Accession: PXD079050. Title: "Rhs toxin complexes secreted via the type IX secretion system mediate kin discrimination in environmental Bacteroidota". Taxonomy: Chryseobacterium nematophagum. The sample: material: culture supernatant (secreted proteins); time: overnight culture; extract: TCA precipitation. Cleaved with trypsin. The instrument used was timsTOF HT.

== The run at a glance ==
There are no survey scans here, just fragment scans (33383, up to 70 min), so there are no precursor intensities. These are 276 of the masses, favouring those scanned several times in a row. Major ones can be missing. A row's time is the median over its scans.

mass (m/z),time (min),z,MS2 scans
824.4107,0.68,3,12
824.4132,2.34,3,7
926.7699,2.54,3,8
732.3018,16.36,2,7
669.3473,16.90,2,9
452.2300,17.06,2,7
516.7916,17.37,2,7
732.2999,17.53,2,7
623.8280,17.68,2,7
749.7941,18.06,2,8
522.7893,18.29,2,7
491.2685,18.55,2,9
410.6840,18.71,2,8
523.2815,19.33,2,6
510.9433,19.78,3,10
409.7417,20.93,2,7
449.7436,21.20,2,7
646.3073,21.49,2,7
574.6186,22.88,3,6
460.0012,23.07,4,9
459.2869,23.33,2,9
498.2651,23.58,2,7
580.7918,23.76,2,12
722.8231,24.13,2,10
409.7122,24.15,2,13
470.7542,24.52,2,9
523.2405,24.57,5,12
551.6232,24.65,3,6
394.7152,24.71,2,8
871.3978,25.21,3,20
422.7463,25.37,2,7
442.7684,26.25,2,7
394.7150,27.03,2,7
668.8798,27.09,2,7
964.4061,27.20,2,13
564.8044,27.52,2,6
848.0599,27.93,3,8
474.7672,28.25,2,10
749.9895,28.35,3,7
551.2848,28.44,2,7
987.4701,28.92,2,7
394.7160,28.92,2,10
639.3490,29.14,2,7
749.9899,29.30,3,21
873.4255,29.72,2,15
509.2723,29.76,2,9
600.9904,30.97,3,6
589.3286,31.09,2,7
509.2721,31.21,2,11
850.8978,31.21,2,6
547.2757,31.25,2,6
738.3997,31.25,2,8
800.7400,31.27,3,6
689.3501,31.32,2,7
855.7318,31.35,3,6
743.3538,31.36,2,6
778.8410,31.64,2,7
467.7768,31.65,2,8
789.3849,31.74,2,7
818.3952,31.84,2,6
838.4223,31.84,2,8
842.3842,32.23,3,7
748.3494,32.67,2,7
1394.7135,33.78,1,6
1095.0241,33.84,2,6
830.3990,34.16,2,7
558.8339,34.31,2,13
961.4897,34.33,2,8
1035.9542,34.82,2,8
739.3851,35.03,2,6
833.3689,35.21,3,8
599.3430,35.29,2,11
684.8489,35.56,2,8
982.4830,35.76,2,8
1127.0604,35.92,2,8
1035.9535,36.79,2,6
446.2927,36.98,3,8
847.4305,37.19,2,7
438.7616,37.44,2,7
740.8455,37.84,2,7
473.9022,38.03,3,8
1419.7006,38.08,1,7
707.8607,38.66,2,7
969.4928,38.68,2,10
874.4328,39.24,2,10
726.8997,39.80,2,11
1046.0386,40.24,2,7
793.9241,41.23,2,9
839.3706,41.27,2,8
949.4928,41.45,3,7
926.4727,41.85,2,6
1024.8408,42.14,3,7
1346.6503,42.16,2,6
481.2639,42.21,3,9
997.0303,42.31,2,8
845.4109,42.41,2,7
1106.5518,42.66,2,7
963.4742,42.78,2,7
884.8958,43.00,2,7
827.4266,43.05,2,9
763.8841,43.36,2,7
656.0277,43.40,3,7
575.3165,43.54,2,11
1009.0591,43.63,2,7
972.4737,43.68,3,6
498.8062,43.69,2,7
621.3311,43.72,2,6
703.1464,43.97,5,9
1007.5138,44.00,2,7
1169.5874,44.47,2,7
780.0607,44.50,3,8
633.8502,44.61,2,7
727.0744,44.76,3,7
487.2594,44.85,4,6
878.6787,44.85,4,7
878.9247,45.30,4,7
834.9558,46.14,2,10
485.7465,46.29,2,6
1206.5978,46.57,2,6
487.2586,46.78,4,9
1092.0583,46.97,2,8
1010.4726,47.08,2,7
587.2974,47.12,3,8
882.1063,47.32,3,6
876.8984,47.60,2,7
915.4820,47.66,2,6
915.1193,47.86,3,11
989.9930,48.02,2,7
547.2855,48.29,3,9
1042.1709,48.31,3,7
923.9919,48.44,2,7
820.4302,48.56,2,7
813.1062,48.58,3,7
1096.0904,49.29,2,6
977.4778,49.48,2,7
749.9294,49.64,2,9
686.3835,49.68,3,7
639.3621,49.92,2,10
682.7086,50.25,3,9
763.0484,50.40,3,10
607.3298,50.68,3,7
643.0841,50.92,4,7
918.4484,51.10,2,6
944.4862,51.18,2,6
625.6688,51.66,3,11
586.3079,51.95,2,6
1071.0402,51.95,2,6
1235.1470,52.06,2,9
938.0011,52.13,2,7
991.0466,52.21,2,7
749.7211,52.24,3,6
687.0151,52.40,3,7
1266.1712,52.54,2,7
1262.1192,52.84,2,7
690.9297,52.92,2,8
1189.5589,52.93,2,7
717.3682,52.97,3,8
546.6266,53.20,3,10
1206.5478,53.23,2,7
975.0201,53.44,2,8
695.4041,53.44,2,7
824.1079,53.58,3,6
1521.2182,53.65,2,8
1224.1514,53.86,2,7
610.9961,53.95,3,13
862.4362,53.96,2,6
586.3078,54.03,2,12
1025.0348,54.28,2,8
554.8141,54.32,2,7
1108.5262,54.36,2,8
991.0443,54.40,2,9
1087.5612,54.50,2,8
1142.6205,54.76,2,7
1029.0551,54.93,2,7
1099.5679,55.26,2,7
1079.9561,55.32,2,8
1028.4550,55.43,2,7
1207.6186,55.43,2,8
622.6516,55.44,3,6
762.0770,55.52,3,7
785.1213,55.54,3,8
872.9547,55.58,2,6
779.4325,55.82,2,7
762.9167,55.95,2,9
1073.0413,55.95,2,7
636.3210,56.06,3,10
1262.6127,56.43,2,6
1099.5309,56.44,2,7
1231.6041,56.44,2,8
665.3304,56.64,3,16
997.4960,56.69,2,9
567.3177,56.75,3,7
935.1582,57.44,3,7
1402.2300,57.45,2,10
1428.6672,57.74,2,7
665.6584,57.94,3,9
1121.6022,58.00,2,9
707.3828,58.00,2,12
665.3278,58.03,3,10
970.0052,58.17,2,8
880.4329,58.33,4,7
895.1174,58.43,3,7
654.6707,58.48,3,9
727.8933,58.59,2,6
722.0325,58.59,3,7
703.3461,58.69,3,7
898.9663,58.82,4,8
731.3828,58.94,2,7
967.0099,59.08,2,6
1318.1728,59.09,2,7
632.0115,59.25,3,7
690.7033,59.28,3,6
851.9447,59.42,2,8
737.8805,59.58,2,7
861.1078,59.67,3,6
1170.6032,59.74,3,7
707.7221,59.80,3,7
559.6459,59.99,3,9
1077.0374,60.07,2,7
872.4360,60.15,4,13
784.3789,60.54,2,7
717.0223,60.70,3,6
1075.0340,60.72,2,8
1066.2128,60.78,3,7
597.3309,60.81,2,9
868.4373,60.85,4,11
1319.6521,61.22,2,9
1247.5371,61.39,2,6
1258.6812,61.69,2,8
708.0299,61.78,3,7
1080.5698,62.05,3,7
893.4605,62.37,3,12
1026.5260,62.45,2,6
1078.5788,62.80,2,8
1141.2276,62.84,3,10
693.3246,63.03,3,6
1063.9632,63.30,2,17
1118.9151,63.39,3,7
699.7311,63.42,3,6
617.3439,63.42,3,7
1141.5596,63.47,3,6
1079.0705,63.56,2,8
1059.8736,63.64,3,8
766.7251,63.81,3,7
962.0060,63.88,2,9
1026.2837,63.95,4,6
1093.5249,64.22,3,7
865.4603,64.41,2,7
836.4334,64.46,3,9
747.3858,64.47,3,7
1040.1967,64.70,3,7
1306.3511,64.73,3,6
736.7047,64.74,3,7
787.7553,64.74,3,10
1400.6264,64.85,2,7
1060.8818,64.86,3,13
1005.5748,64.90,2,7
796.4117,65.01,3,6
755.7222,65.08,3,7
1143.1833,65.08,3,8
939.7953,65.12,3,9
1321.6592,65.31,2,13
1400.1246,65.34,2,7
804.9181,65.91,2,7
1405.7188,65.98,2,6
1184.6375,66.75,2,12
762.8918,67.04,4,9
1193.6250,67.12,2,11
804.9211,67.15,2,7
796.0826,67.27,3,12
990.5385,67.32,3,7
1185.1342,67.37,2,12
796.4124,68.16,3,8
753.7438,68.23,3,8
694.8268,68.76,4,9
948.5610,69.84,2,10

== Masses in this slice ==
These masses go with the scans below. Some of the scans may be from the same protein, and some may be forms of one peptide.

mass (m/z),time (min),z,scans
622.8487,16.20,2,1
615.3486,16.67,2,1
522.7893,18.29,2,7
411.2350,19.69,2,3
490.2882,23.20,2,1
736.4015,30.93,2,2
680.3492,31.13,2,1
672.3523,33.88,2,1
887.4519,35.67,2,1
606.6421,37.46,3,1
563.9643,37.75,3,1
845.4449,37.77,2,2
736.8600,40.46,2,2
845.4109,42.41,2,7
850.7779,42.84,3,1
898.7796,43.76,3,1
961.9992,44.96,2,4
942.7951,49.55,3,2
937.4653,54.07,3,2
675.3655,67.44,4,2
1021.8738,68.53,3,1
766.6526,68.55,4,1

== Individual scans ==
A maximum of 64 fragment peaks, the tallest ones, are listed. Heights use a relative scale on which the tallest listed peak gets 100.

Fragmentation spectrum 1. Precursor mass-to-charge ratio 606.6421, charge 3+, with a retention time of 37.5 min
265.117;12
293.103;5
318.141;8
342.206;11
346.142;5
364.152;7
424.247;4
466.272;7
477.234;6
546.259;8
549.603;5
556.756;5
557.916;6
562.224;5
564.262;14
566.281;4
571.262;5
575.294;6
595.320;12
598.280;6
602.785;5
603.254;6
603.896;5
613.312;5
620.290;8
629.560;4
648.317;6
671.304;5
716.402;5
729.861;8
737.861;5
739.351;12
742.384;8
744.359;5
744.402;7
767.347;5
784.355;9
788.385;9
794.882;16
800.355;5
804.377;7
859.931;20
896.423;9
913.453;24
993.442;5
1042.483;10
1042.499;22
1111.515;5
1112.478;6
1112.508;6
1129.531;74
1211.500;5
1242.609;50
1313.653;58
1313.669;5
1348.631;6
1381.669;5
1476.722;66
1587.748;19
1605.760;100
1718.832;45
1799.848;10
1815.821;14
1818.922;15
Rank 1: VLEYALSEGNFEYRK, probability 0.99
Fragment assignments:
- y_13, 1605.760
- y_9, 1129.531
- y_12, 1476.722
- y_11, 1313.653
- y_10, 1242.609
- y_14, 1718.832
- y_7, 913.453
- y_8, 1042.499
- y_14++, 859.931
- y_13-H2O, 1587.748
- y_13-NH3++, 794.882
- y_4, 595.320
- b_3, 342.206
- y_7-NH3, 896.423
- y_12-H2O++, 729.861
- y_5, 742.384
- y_3, 466.272
- internal EYA, 364.152
- y_11-H2O++, 648.317
- internal LEYA, 477.234
- y_9-NH3, 1112.508
- y_9-NH3++, 556.756
- y_9-H2O, 1111.515
- internal EYA-H2O, 346.142

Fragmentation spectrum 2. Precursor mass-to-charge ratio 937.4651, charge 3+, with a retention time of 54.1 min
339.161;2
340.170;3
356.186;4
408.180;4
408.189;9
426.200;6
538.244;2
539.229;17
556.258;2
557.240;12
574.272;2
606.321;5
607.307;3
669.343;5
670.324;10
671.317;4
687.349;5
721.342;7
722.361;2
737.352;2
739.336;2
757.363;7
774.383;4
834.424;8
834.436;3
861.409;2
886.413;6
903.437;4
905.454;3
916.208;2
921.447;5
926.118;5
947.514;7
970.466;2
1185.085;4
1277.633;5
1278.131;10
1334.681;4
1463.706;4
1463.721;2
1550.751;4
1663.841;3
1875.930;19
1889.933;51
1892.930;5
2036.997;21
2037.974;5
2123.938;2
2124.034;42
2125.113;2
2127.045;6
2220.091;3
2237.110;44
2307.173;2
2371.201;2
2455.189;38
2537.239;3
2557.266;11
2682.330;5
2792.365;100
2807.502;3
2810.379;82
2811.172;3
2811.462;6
Rank 1: QQVSMLSFPELSENC[Carbamidomethyl]IIIDSESKR, probability 0.99
Fragment assignments:
- p, 2810.379
- y_16, 1889.933
- y_19, 2237.110
- y_18, 2124.034
- y_21, 2455.189
- y_17, 2036.997
- b_5-NH3, 557.240
- b_6-NH3, 670.324
- y_22++ 13C, 1278.131
- y_6, 721.342
- b_7-NH3, 757.363
- y_8, 947.514
- b_4-NH3, 426.200
- y_22++, 1277.633
- y_5, 606.321
- b_6, 687.349
- b_6-H2O, 669.343
- y_23, 2682.330
- b_8, 921.447
- b_7, 774.383
- y_11, 1334.681
- b_8-H2O, 903.437
- y_13, 1550.751
- y_14, 1663.841
- y_19-NH3, 2220.091
- y_22-NH3, 2537.239
- y_7, 834.436
- b_5-H2O, 556.258
- b_3-NH3, 339.161
- b_5, 574.272
- y_12, 1463.721

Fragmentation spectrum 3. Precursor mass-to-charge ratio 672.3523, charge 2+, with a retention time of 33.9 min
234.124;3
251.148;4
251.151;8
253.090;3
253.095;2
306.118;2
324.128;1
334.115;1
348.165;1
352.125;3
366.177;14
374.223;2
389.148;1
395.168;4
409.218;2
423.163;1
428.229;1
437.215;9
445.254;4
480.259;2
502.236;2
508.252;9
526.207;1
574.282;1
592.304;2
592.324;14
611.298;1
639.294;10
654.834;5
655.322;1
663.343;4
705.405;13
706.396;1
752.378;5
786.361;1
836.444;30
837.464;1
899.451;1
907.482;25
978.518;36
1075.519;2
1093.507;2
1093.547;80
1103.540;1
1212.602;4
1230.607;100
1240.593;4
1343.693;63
Rank 1: IHDAAMLFAQAR, probability 0.99
Fragment assignments:
- y_11, 1230.607
- y_10, 1093.547
- p, 1343.693
- y_9, 978.518
- y_7, 836.444
- y_8, 907.482
- b_3, 366.177
- y_5, 592.324
- y_6, 705.405
- b_6, 639.294
- b_4, 437.215
- b_5, 508.252
- b_2, 251.151
- b_7, 752.378
- y_11-H2O, 1212.602
- p-H2O++, 663.343
- internal HDAA, 395.168
- y_4, 445.254
- a_4, 409.218
- internal HD, 253.095
- a_5, 480.259
- y_4-NH3, 428.229
- b_3-H2O, 348.165
- internal HDA, 324.128
- b_8, 899.451
- a_6, 611.298
- internal DAAM, 389.148

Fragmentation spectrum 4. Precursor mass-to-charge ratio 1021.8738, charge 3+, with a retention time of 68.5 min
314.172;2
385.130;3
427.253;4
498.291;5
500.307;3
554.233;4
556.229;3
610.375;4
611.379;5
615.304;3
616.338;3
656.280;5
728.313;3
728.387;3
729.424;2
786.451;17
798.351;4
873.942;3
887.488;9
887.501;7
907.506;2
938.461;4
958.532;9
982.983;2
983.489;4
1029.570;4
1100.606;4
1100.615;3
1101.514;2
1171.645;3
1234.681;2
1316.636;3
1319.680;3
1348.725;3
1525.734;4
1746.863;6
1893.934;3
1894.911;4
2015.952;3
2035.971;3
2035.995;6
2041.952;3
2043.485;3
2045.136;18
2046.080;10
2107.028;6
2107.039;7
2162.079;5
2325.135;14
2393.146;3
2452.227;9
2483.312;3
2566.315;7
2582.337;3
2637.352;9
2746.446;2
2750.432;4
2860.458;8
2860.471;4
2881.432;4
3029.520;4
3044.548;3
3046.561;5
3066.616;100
Rank 1: LAEIALKYDIVVISDEVYREYVYDGK, probability 0.90
Fragment assignments:
- y_19, 2325.135
- y_22, 2637.352
- y_21, 2566.315
- y_18, 2162.079
- b_5, 498.291
- b_6, 611.379
- y_23, 2750.432
- b_24, 2860.471
- b_4, 427.253
- b_21, 2483.312
- b_3, 314.172

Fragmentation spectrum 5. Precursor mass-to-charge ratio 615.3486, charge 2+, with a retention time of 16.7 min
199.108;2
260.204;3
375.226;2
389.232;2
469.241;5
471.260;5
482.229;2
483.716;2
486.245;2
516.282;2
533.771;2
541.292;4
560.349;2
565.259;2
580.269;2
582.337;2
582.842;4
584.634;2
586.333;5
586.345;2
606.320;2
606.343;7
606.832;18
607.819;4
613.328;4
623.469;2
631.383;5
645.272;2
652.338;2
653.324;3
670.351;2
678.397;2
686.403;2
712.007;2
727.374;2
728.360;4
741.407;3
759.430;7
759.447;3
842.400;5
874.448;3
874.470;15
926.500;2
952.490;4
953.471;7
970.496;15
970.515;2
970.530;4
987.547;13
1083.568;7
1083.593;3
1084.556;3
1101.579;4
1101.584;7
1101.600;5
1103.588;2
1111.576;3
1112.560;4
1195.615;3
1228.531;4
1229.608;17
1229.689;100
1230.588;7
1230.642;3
Rank 1: KNLDQAGKDIK, probability 0.99
Fragment assignments:
- p, 1229.689
- p-NH3++, 606.832
- y_8, 874.470
- b_9, 970.496
- y_9, 987.547
- y_7, 759.430
- b_9-NH3, 953.471
- y_10, 1101.584
- p-H2O++, 606.343
- b_10, 1083.568
- b_4, 471.260
- y_6, 631.383
- b_9-H2O, 952.490
- b_6-NH3, 653.324
- y_10-NH3, 1084.556
- b_7, 727.374
- y_9-NH3, 970.515
- y_5, 560.349
- b_6, 670.351
- y_3, 375.226
- b_6-H2O, 652.338
- b_10-NH3++, 533.771

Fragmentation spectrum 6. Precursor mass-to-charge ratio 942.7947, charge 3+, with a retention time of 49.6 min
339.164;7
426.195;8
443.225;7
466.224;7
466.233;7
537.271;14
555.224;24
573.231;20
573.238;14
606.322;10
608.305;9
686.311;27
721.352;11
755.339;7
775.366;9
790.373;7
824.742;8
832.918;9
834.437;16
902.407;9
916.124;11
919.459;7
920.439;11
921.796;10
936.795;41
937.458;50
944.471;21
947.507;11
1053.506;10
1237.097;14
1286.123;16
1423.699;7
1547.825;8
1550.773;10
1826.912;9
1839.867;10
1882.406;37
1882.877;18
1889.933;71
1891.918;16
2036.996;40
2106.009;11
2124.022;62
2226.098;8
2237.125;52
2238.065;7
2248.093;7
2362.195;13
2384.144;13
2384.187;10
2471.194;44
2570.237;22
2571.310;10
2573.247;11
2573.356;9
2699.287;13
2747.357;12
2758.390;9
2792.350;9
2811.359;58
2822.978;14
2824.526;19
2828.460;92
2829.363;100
Compared with scan 2, the neutral mass is about 15.99 Da heavier. Recurring here: that scan's y_6, y_7, y_8, y_13, y_16, y_17, y_18 and y_19. Shifted by that mass: that scan's b_7 to 790.373, y_21 to 2471.194.
Rank 1: QQVSM[Oxidation]LSFPELSENC[Carbamidomethyl]IIIDSESKR, probability 0.99
Fragment assignments:
- y_16, 1889.933
- y_18, 2124.022
- y_19, 2237.125
- b_8, 937.458
- y_21, 2471.194
- p-H2O+++, 936.795
- y_17, 2036.996
- b_6-NH3, 686.311
- y_22, 2570.237
- b_5-NH3, 573.231
- y_7, 834.437
- y_20, 2384.144
- y_6, 721.352
- b_18, 2106.009
- y_8, 947.507
- y_5, 606.322
- y_13, 1550.773
- y_18-H2O++, 1053.506
- b_4-NH3, 426.195
- b_7, 790.373
- b_4, 443.225
- b_3-NH3, 339.164

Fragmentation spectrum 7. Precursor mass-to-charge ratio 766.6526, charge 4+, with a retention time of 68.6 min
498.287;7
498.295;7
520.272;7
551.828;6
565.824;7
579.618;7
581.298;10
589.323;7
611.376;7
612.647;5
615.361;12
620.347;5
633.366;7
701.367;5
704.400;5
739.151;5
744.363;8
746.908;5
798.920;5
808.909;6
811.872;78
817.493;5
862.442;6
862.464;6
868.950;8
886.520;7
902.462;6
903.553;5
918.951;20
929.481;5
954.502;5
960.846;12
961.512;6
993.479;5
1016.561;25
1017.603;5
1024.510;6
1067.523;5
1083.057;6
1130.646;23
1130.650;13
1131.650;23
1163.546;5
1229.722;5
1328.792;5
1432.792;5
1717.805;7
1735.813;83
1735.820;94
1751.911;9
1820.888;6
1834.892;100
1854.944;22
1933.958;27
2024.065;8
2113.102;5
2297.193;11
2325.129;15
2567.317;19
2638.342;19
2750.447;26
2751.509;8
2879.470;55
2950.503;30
Same neutral mass as scan 4, at another charge and at about the same time. Shared peaks include scan 4's b_5, b_6, y_19 and y_23.
Rank 1: LAEIALKYDIVVISDEVYREYVYDGK, probability 0.90
Fragment assignments:
- y_15, 1834.892
- y_14, 1735.820
- y_13++, 811.872
- y_24, 2879.470
- y_25, 2950.503
- y_16, 1933.958
- y_23, 2750.447
- b_10 13C, 1131.650
- b_10, 1130.646
- y_19, 2325.129
- b_11++, 615.361
- y_5, 581.298
- y_6, 744.363
- b_6, 611.376
- b_10++, 565.824
- y_14-H2O, 1717.805
- b_5, 498.295
- b_11, 1229.722
- b_12, 1328.792

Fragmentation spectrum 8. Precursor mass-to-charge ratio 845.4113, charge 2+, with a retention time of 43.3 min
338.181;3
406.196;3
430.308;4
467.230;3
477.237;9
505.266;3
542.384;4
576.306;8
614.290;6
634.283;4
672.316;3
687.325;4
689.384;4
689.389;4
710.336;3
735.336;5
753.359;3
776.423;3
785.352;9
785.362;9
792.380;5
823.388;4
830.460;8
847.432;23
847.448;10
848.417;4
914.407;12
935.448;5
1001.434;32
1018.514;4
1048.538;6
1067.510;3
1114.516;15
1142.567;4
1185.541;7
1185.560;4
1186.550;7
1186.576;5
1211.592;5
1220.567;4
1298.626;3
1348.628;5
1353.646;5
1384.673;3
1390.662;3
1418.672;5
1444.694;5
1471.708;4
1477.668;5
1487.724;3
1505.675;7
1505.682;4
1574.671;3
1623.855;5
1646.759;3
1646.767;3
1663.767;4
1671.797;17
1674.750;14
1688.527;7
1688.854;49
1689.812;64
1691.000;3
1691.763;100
Against scan 1, the neutral mass is about 128.10 Da lighter. Shifted by that mass: scan 1's y_3 to 338.181 (y_2 here), y_4 to 467.230 (y_3 here), y_5 to 614.290 (y_4 here), y_7 to 785.362 (y_6 here), y_8 to 914.407 (y_7 here).
Rank 1: VLEYALSEGNFEYR, probability 0.99
Fragment assignments:
- p, 1689.812
- y_8, 1001.434
- y_9, 1114.516
- y_7, 914.407
- y_6, 785.362
- b_5, 576.306
- y_4, 614.290
- y_12, 1477.668
- y_11, 1348.628
- y_10, 1185.560
- b_6, 689.389
- b_4, 505.266
- b_7, 776.423
- y_3, 467.230
- y_2, 338.181
- y_5-H2O, 710.336

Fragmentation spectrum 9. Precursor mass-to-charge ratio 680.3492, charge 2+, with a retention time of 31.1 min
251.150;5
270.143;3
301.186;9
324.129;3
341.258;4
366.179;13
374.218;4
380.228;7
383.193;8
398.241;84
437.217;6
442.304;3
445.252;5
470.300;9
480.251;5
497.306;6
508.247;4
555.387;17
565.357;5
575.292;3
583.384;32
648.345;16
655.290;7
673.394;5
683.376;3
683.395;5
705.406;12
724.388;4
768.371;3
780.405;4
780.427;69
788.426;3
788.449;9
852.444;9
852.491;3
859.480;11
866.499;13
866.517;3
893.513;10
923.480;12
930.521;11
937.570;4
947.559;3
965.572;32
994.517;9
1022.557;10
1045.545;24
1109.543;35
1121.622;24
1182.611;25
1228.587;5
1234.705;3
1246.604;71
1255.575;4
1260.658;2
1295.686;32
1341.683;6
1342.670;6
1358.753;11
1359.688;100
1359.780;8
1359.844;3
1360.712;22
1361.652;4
Relative to scan 3, the neutral mass is about 15.99 Da heavier. Shared peaks include scan 3's b_2, b_3, b_4, b_5, y_4 and y_6. Moved by the same mass: that scan's b_6 to 655.290, b_7 to 768.371, y_7 to 852.444, y_8 to 923.480, y_9 to 994.517.
Rank 1: IHDAAM[Oxidation]LFAQAR, probability 0.99
Fragment assignments:
- p, 1359.688
- y_11, 1246.604
- y_10, 1109.543
- y_11-CH4SO, 1182.611
- y_10-CH4SO, 1045.545
- p-CH4SO++, 648.345
- b_3, 366.179
- y_6, 705.406
- y_8, 923.480
- y_8-CH4SO, 859.480
- y_9-CH4SO, 930.521
- y_9, 994.517
- y_7, 852.444
- y_7-CH4SO, 788.449
- b_6, 655.290
- b_4, 437.217
- y_11-H2O, 1228.587
- b_2, 251.150
- y_4, 445.252
- y_3, 374.218
- b_5, 508.247
- y_5-NH3, 575.292
- internal HDA, 324.129
- b_7, 768.371

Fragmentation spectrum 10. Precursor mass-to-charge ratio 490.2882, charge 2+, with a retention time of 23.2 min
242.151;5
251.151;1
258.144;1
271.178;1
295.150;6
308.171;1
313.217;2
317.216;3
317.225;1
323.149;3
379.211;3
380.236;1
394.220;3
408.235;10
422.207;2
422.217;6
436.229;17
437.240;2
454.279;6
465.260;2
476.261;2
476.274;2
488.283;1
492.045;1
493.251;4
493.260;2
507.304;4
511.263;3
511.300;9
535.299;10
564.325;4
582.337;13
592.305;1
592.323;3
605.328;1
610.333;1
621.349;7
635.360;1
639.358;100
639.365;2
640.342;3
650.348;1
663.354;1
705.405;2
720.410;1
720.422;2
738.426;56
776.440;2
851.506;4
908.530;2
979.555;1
Rank 1: AGLVGAGHLGK, probability 0.99
Fragment assignments:
- y_7, 639.358
- y_8, 738.426
- y_6, 582.337
- b_10-H2O++, 408.235
- y_5, 511.300
- y_4, 454.279
- b_3, 242.151
- y_9, 851.506
- internal GAGH, 323.149
- y_3, 317.216
- internal AGHL, 379.211
- y_10, 908.530
- b_9, 776.440
- internal HL, 251.151
- a_8, 635.360
- internal GHL, 308.171
- b_8, 663.354

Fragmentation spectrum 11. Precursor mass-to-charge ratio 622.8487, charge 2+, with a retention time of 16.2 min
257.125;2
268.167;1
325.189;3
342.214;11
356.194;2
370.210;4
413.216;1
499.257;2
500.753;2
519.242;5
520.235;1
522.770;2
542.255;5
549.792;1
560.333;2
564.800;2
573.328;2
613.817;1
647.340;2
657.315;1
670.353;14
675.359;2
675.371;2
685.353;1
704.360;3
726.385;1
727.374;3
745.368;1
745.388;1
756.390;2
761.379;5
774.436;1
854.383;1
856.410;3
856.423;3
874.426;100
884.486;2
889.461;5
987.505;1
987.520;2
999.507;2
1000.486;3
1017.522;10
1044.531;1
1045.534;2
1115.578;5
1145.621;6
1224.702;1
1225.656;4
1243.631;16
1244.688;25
Rank 1: VKQDVDAKVDK, probability 0.90
Fragment assignments:
- p, 1244.688
- y_9, 1017.522
- y_10, 1145.621
- y_8, 889.461
- y_9-NH3, 1000.486
- b_8, 884.486
- y_9-H2O, 999.507
- y_5, 560.333
- y_9-NH3++, 500.753
- y_6, 675.371
- b_7, 756.390
- y_10-NH3++, 564.800
- y_7, 774.436
- b_6, 685.353
- b_10++, 549.792

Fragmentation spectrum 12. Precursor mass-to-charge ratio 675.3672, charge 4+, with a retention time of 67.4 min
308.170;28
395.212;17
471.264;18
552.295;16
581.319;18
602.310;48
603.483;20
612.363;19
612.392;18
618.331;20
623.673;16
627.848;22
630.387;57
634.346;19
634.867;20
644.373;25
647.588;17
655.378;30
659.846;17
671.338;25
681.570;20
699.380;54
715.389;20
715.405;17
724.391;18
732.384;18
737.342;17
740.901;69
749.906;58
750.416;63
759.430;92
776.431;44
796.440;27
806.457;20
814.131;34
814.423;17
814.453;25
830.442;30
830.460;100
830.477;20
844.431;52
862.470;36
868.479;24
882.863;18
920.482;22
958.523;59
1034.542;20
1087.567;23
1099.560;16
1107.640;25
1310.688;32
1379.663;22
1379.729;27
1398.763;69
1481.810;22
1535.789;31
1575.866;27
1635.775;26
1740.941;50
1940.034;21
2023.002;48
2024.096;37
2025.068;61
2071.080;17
Rank 1: GLHFFIEKPVTQTLEQAEEILQK, probability 0.99
Fragment assignments:
- y_7, 830.460
- y_6, 759.430
- b_13-H2O++, 740.901
- y_8, 958.523
- b_13++, 749.906
- y_5, 630.387
- b_12++, 699.380
- b_7, 844.431
- b_15, 1740.941
- b_5, 602.310
- b_15-NH3++, 862.470
- b_3, 308.170
- b_12-H2O, 1379.729
- y_9, 1087.567
- b_17, 1940.034
- b_6, 715.389
- b_14++, 806.457
- y_5-H2O, 612.363
- b_19++, 1099.560
- b_16+++, 623.673

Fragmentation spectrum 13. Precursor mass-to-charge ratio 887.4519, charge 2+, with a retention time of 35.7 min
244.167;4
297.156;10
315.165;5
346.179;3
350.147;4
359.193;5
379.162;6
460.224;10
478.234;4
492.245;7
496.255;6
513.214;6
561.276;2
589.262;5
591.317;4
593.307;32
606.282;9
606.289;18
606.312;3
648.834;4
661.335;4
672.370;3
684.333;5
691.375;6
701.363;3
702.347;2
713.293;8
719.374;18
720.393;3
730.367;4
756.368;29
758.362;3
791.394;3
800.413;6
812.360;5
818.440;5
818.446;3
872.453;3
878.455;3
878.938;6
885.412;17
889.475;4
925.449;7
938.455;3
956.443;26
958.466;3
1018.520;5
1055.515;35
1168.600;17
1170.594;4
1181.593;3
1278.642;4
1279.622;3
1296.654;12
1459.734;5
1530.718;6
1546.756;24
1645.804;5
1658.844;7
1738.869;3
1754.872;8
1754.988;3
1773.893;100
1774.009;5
Rank 1: NISYQIVAEYPHDPK, probability 0.99
Fragment assignments:
- p, 1773.893
- y_9, 1055.515
- y_5, 593.307
- y_6, 756.368
- y_8, 956.443
- y_13, 1546.756
- b_6, 719.374
- b_5, 606.289
- y_10, 1168.600
- y_7, 885.412
- y_11, 1296.654
- b_4-H2O, 460.224
- b_3-H2O, 297.156
- internal ISYQ, 492.245
- b_13, 1530.718
- internal SYQ, 379.162
- p-NH3++, 878.938
- y_4, 496.255
- a_6, 691.375
- b_5-NH3, 589.262
- b_3, 315.165
- y_3, 359.193
- b_7, 818.440
- y_12, 1459.734
- b_9, 1018.520
- y_2, 244.167
- b_4, 478.234
- internal PHD, 350.147
- y_11++, 648.834
- y_12++, 730.367
- b_8, 889.475
- b_11, 1278.642
- y_11-NH3, 1279.622
- b_6-H2O, 701.363
- b_10, 1181.593
- b_8-NH3, 872.453
- b_6-NH3, 702.347

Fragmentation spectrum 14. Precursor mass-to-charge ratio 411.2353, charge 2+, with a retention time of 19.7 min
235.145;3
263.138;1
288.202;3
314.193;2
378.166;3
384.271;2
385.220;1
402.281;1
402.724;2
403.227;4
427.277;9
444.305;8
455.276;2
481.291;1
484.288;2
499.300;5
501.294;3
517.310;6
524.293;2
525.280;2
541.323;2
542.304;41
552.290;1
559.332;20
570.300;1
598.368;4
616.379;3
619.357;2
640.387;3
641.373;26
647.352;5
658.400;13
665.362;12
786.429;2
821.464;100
Rank 1: unknown

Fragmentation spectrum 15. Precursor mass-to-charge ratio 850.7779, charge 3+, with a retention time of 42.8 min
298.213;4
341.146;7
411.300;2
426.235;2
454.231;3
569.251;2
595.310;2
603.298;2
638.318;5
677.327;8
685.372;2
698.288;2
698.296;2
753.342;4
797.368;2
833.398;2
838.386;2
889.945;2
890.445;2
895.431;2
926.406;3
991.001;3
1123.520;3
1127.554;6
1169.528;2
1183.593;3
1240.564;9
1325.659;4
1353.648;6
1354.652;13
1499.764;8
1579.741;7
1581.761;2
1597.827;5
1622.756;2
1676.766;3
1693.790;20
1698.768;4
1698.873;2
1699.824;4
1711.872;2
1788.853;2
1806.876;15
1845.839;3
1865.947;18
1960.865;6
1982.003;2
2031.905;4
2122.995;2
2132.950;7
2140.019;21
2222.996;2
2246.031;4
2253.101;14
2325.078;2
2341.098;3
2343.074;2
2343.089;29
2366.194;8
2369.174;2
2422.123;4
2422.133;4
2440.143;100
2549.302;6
Rank 1: AIIIC[Carbamidomethyl]NPGNPTGYLYTREELQK, probability 0.90
Fragment assignments:
- y_18, 2140.019
- y_16, 1865.947
- y_19, 2253.101
- b_13-NH3, 1354.652
- y_20, 2366.194
- y_13, 1597.827
- b_3, 298.213
- y_20++, 1183.593
- y_14, 1711.872
- y_18-NH3, 2122.995
- b_6, 685.372
- b_4, 411.300

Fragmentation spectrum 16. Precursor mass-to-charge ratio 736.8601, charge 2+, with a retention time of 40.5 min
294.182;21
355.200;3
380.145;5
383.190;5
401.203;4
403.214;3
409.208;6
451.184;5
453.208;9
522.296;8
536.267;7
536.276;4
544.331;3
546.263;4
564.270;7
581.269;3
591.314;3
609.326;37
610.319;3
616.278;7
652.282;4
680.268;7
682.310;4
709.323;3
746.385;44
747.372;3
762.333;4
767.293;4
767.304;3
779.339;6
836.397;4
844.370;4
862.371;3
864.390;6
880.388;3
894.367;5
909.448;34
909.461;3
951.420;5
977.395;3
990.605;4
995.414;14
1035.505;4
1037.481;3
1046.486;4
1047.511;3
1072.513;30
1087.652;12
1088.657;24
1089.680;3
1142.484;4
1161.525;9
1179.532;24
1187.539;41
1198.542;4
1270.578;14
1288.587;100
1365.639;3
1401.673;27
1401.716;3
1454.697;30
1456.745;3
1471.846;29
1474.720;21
Rank 1: ALTDYYHSLDFK, probability 0.99
Fragment assignments:
- y_10, 1288.587
- y_6, 746.385
- y_9, 1187.539
- y_5, 609.326
- y_7, 909.448
- y_8, 1072.513
- y_11, 1401.673
- b_10, 1179.532
- y_2, 294.182
- y_10-H2O, 1270.578
- internal HSLD, 453.208
- b_10-H2O, 1161.525
- y_4, 522.296
- b_5, 564.270
- b_7, 864.390
- y_3, 409.208
- b_4-H2O, 383.190
- internal TDY, 380.145
- b_8, 951.420
- a_7, 836.397
- b_5-H2O, 546.263
- b_4, 401.203
- a_5, 536.276
- y_5-H2O, 591.314
- b_6-H2O, 709.323
- b_10-H2O++, 581.269

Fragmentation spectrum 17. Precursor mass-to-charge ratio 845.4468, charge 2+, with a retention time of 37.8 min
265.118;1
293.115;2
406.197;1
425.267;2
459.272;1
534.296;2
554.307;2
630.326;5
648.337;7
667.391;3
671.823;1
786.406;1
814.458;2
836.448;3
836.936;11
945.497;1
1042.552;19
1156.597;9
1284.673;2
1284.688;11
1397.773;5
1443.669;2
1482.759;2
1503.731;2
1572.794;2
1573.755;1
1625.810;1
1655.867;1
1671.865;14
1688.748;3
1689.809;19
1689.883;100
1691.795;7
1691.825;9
Rank 1: EYIKNPMFIEIHR, probability 0.99
Fragment assignments:
- p, 1689.883
- y_8, 1042.552
- p-NH3++, 836.936
- y_10, 1284.688
- y_9, 1156.597
- b_5, 648.337
- y_11, 1397.773
- b_5-H2O, 630.326
- p-H2O++, 836.448
- y_5, 667.391
- b_2, 293.115
- y_4, 554.307
- b_4, 534.296
- y_3, 425.267
- y_6, 814.458
- b_3, 406.197
- y_7, 945.497
- a_2, 265.118

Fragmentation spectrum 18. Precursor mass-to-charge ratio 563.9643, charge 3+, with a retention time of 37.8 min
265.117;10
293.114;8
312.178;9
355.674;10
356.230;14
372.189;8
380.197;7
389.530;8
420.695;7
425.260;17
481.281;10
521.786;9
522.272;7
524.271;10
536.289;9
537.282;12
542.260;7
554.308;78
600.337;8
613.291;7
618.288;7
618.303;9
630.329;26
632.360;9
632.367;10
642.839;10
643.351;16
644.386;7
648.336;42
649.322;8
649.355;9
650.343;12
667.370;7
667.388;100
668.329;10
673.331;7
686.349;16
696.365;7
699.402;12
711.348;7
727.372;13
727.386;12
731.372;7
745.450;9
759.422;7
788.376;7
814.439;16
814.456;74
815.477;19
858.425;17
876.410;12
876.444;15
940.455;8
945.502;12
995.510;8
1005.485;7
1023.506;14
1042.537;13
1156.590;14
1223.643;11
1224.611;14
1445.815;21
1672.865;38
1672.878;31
The same neutral mass as scan 17, at another charge and at about the same time. Shared peaks include that scan's b_5, y_3, y_4, y_5, y_6, y_7, y_8 and y_9.
Rank 1: EYIKNPMFIEIHR, probability 0.99
Fragment assignments:
- y_5, 667.388
- y_4, 554.308
- y_6, 814.456
- b_5, 648.336
- b_5-H2O, 630.329
- y_3, 425.260
- b_7-H2O, 858.425
- b_7, 876.444
- internal IKN, 356.230
- b_8, 1023.506
- y_9, 1156.590
- y_8, 1042.537
- b_6-H2O, 727.372
- y_4-NH3, 537.282
- y_7, 945.502
- y_11++, 699.402
- y_10++, 642.839
- a_2, 265.117
- y_2, 312.178
- y_8++, 521.786
- y_4-H2O, 536.289
- a_8, 995.510
- b_2, 293.114
- b_8-H2O, 1005.485
- internal EIH, 380.197

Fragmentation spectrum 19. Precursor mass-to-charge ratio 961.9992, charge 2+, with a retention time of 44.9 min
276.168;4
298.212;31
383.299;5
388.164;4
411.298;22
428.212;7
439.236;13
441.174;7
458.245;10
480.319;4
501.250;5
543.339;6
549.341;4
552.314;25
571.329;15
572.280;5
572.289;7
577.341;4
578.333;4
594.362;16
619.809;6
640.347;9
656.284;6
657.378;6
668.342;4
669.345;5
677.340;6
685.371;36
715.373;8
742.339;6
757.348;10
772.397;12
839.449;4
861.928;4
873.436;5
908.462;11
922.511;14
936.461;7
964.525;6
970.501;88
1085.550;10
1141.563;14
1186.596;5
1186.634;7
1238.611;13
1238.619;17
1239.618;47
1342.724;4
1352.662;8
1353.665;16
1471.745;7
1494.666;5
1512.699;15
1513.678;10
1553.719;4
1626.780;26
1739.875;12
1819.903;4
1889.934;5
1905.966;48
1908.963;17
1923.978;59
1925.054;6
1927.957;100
Against scan 15, this peptide measures about 627.33 Da lighter. The peaks in common include that scan's b_3, b_4 and b_6. Shifted by that mass: scan 15's y_13 to 970.501 (y_8 here), y_16 to 1238.619 (y_11 here), y_18 to 1512.699 (y_13 here).
Rank 1: AIIIC[Carbamidomethyl]NPGNPTGYLYTR, probability 0.99
Fragment assignments:
- y_8, 970.501
- b_6, 685.371
- b_3, 298.212
- y_4, 552.314
- b_4, 411.298
- y_11, 1238.619
- b_13-H2O, 1353.665
- y_13, 1512.699
- b_5, 571.329
- y_10, 1141.563
- y_3, 439.236
- y_6, 772.397
- y_5, 715.373
- y_12, 1352.662
- b_9-NH3, 936.461
- y_11++, 619.809
- a_6, 657.378
- y_13-H2O, 1494.666
- y_7, 873.436
- internal IIC[Carbamidomethyl]N, 501.250
- b_6-NH3, 668.342
- internal IC[Carbamidomethyl]N, 388.164
- y_2, 276.168
- b_8, 839.449

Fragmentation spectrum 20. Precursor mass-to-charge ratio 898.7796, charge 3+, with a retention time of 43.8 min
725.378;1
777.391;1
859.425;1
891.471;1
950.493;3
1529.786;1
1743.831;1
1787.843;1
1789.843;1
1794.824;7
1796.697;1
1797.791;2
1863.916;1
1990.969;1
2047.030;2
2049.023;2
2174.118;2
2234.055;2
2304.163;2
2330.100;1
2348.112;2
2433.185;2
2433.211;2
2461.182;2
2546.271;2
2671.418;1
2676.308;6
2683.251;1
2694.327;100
Rank 1: FNEEKFEQLTGLNGHFVQDNISK, probability 0.90
Fragment assignments:
- p, 2694.327
- y_8, 950.493
- b_21, 2461.182
- y_20, 2304.163
- b_19, 2234.055
- y_18, 2047.030
- a_21, 2433.185
- b_20, 2348.112
- y_21, 2433.211
- y_14, 1529.786
- b_20-H2O, 2330.100
- b_17, 1990.969

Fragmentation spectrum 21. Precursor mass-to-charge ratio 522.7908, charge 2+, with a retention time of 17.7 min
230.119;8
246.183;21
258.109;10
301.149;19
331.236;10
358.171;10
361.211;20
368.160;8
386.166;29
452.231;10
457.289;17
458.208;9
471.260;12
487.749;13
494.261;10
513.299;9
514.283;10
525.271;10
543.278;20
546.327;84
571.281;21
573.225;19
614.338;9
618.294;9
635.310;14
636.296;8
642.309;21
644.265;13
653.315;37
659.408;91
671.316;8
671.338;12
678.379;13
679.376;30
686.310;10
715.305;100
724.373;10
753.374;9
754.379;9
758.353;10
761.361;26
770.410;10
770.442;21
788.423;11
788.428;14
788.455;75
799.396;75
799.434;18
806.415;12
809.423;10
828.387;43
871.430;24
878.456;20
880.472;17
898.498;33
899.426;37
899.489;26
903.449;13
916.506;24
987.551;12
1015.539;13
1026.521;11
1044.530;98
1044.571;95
Rank 1: GAQEIGKDVK, probability 0.99
Fragment assignments:
- p, 1044.571
- y_6, 659.408
- y_5, 546.327
- y_7, 788.455
- b_8, 799.396
- y_8-H2O, 898.498
- b_4, 386.166
- y_8-NH3, 899.489
- y_8, 916.506
- y_2, 246.183
- y_7-H2O, 770.442
- y_3, 361.211
- internal GKD, 301.149
- y_9, 987.551
- p-NH3++, 514.283
- a_4, 358.171
- b_4-H2O, 368.160

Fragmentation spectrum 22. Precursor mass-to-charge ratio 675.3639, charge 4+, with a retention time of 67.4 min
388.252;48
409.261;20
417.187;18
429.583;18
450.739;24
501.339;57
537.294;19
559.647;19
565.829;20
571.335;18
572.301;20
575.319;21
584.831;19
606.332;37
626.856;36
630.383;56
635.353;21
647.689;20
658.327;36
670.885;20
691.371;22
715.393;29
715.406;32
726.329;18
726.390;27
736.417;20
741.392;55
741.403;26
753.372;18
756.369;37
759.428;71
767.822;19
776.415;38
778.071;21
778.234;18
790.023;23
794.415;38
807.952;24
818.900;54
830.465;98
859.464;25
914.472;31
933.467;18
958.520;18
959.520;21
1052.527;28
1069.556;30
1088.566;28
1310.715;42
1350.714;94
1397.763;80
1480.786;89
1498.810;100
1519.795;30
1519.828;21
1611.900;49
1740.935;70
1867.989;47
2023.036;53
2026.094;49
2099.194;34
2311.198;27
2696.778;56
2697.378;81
The same precursor as scan 12 and at about the same time. Recurring here: scan 12's b_6, b_15, y_5, y_6, y_7 and y_8.
Rank 1: GLHFFIEKPVTQTLEQAEEILQK, probability 0.99
Fragment assignments:
- b_13, 1498.810
- y_7, 830.465
- b_13-H2O, 1480.786
- b_12, 1397.763
- y_6, 759.428
- b_15, 1740.935
- y_4, 501.339
- y_5, 630.383
- b_13-NH3++, 741.392
- b_14, 1611.900
- y_3, 388.252
- y_9-H2O, 1069.556
- b_6, 715.393
- b_20, 2311.198
- y_8 13C, 959.520
- b_11++, 635.353
- b_10++, 584.831
- y_8, 958.520

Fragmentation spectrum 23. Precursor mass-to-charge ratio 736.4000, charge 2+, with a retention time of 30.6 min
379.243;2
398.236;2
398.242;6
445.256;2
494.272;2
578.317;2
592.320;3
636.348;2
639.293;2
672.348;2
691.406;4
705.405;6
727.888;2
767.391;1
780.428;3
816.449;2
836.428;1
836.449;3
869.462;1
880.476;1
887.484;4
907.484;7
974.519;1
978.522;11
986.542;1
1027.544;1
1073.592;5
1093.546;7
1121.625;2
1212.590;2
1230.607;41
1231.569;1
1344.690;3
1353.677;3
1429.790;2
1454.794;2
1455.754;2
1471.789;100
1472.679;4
Relative to scan 3, the neutral mass is about 128.10 Da heavier. Recurring here: that scan's y_4, y_5, y_6, y_7, y_8, y_9, y_10 and y_11. Shifted by that mass: that scan's b_2 to 379.243 (b_3 here), b_3 to 494.272 (b_4 here), b_5 to 636.348 (b_6 here), b_6 to 767.391 (b_7 here), b_7 to 880.476 (b_8 here).
Rank 1: KIHDAAMLFAQAR, probability 0.99
Fragment assignments:
- p, 1471.789
- y_11, 1230.607
- y_9, 978.522
- y_8, 907.484
- y_10, 1093.546
- y_6, 705.405
- y_5, 592.320
- y_7, 836.449
- y_11-H2O, 1212.590
- b_4, 494.272
- b_3, 379.243
- y_12++, 672.348
- b_6, 636.348
- y_4, 445.256
- p-NH3++, 727.888
- b_8, 880.476
- b_9, 1027.544
- b_7, 767.391

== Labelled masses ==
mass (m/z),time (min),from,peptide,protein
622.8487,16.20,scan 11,VKQDVDAKVDK,Uncharacterized protein (A0A3M7TCW2)
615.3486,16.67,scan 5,KNLDQAGKDIK,Uncharacterized protein (A0A3M7TCW2)
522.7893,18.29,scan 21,GAQEIGKDVK,Uncharacterized protein (A0A3M7TCW2)
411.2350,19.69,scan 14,unknown,-
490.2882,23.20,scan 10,AGLVGAGHLGK,Gfo/Idh/MocA family oxidoreductase (A0A3M7L8P5)
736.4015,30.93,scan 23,KIHDAAMLFAQAR,Pyridoxal phosphate-dependent aminotransferase (A0A3M7L917)
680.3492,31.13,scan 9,IHDAAM[Oxidation]LFAQAR,Pyridoxal phosphate-dependent aminotransferase (A0A3M7L917)
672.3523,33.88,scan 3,IHDAAMLFAQAR,Pyridoxal phosphate-dependent aminotransferase (A0A3M7L917)
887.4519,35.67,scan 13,NISYQIVAEYPHDPK,Glutamine cyclotransferase (A0A3M7LBY2)
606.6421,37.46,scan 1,VLEYALSEGNFEYRK,Pyridoxal phosphate-dependent aminotransferase (A0A3M7L917)
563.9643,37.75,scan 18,EYIKNPMFIEIHR,Gfo/Idh/MocA family oxidoreductase (A0A3M7L8P5)
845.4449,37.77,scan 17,EYIKNPMFIEIHR,Gfo/Idh/MocA family oxidoreductase (A0A3M7L8P5)
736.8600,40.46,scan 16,ALTDYYHSLDFK,Pyridoxal phosphate-dependent aminotransferase (A0A3M7L917)
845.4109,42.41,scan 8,VLEYALSEGNFEYR,Pyridoxal phosphate-dependent aminotransferase (A0A3M7L917)
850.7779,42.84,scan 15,AIIIC[Carbamidomethyl]NPGNPTGYLYTREELQK,Pyridoxal phosphate-dependent aminotransferase (A0A3M7L917)
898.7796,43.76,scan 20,FNEEKFEQLTGLNGHFVQDNISK,rfbC
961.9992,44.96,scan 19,AIIIC[Carbamidomethyl]NPGNPTGYLYTR,Pyridoxal phosphate-dependent aminotransferase (A0A3M7L917)
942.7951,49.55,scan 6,QQVSM[Oxidation]LSFPELSENC[Carbamidomethyl]IIIDSESKR,Pyridoxal phosphate-dependent aminotransferase (A0A3M7L917)
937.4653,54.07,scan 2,QQVSMLSFPELSENC[Carbamidomethyl]IIIDSESKR,Pyridoxal phosphate-dependent aminotransferase (A0A3M7L917)
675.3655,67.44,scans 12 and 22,GLHFFIEKPVTQTLEQAEEILQK,Gfo/Idh/MocA family oxidoreductase (A0A3M7L8P5)
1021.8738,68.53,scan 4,LAEIALKYDIVVISDEVYREYVYDGK,Pyridoxal phosphate-dependent aminotransferase (A0A3M7L917)
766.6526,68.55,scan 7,LAEIALKYDIVVISDEVYREYVYDGK,Pyridoxal phosphate-dependent aminotransferase (A0A3M7L917)

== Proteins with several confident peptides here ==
- Scans 1, 2, 3, 4, 6, 7, 8, 9, 15, 16, 19 and 23: 9 peptides of Pyridoxal phosphate-dependent aminotransferase (D1632_16135, A0A3M7L917). These scans cover residues 60-86, 167-238 and 255-267 of its 401 residues.
- Scans 5, 11 and 21: 3 peptides of Uncharacterized protein (D1631_03695, A0A3M7TCW2). These scans cover residues 58-68, 82-92 and 94-103 of its 126 residues.
- Scans 10, 12, 17, 18 and 22: 3 peptides of Gfo/Idh/MocA family oxidoreductase (D1632_12920, A0A3M7L8P5). These scans cover residues 4-14, 84-106 and 131-143 of its 320 residues.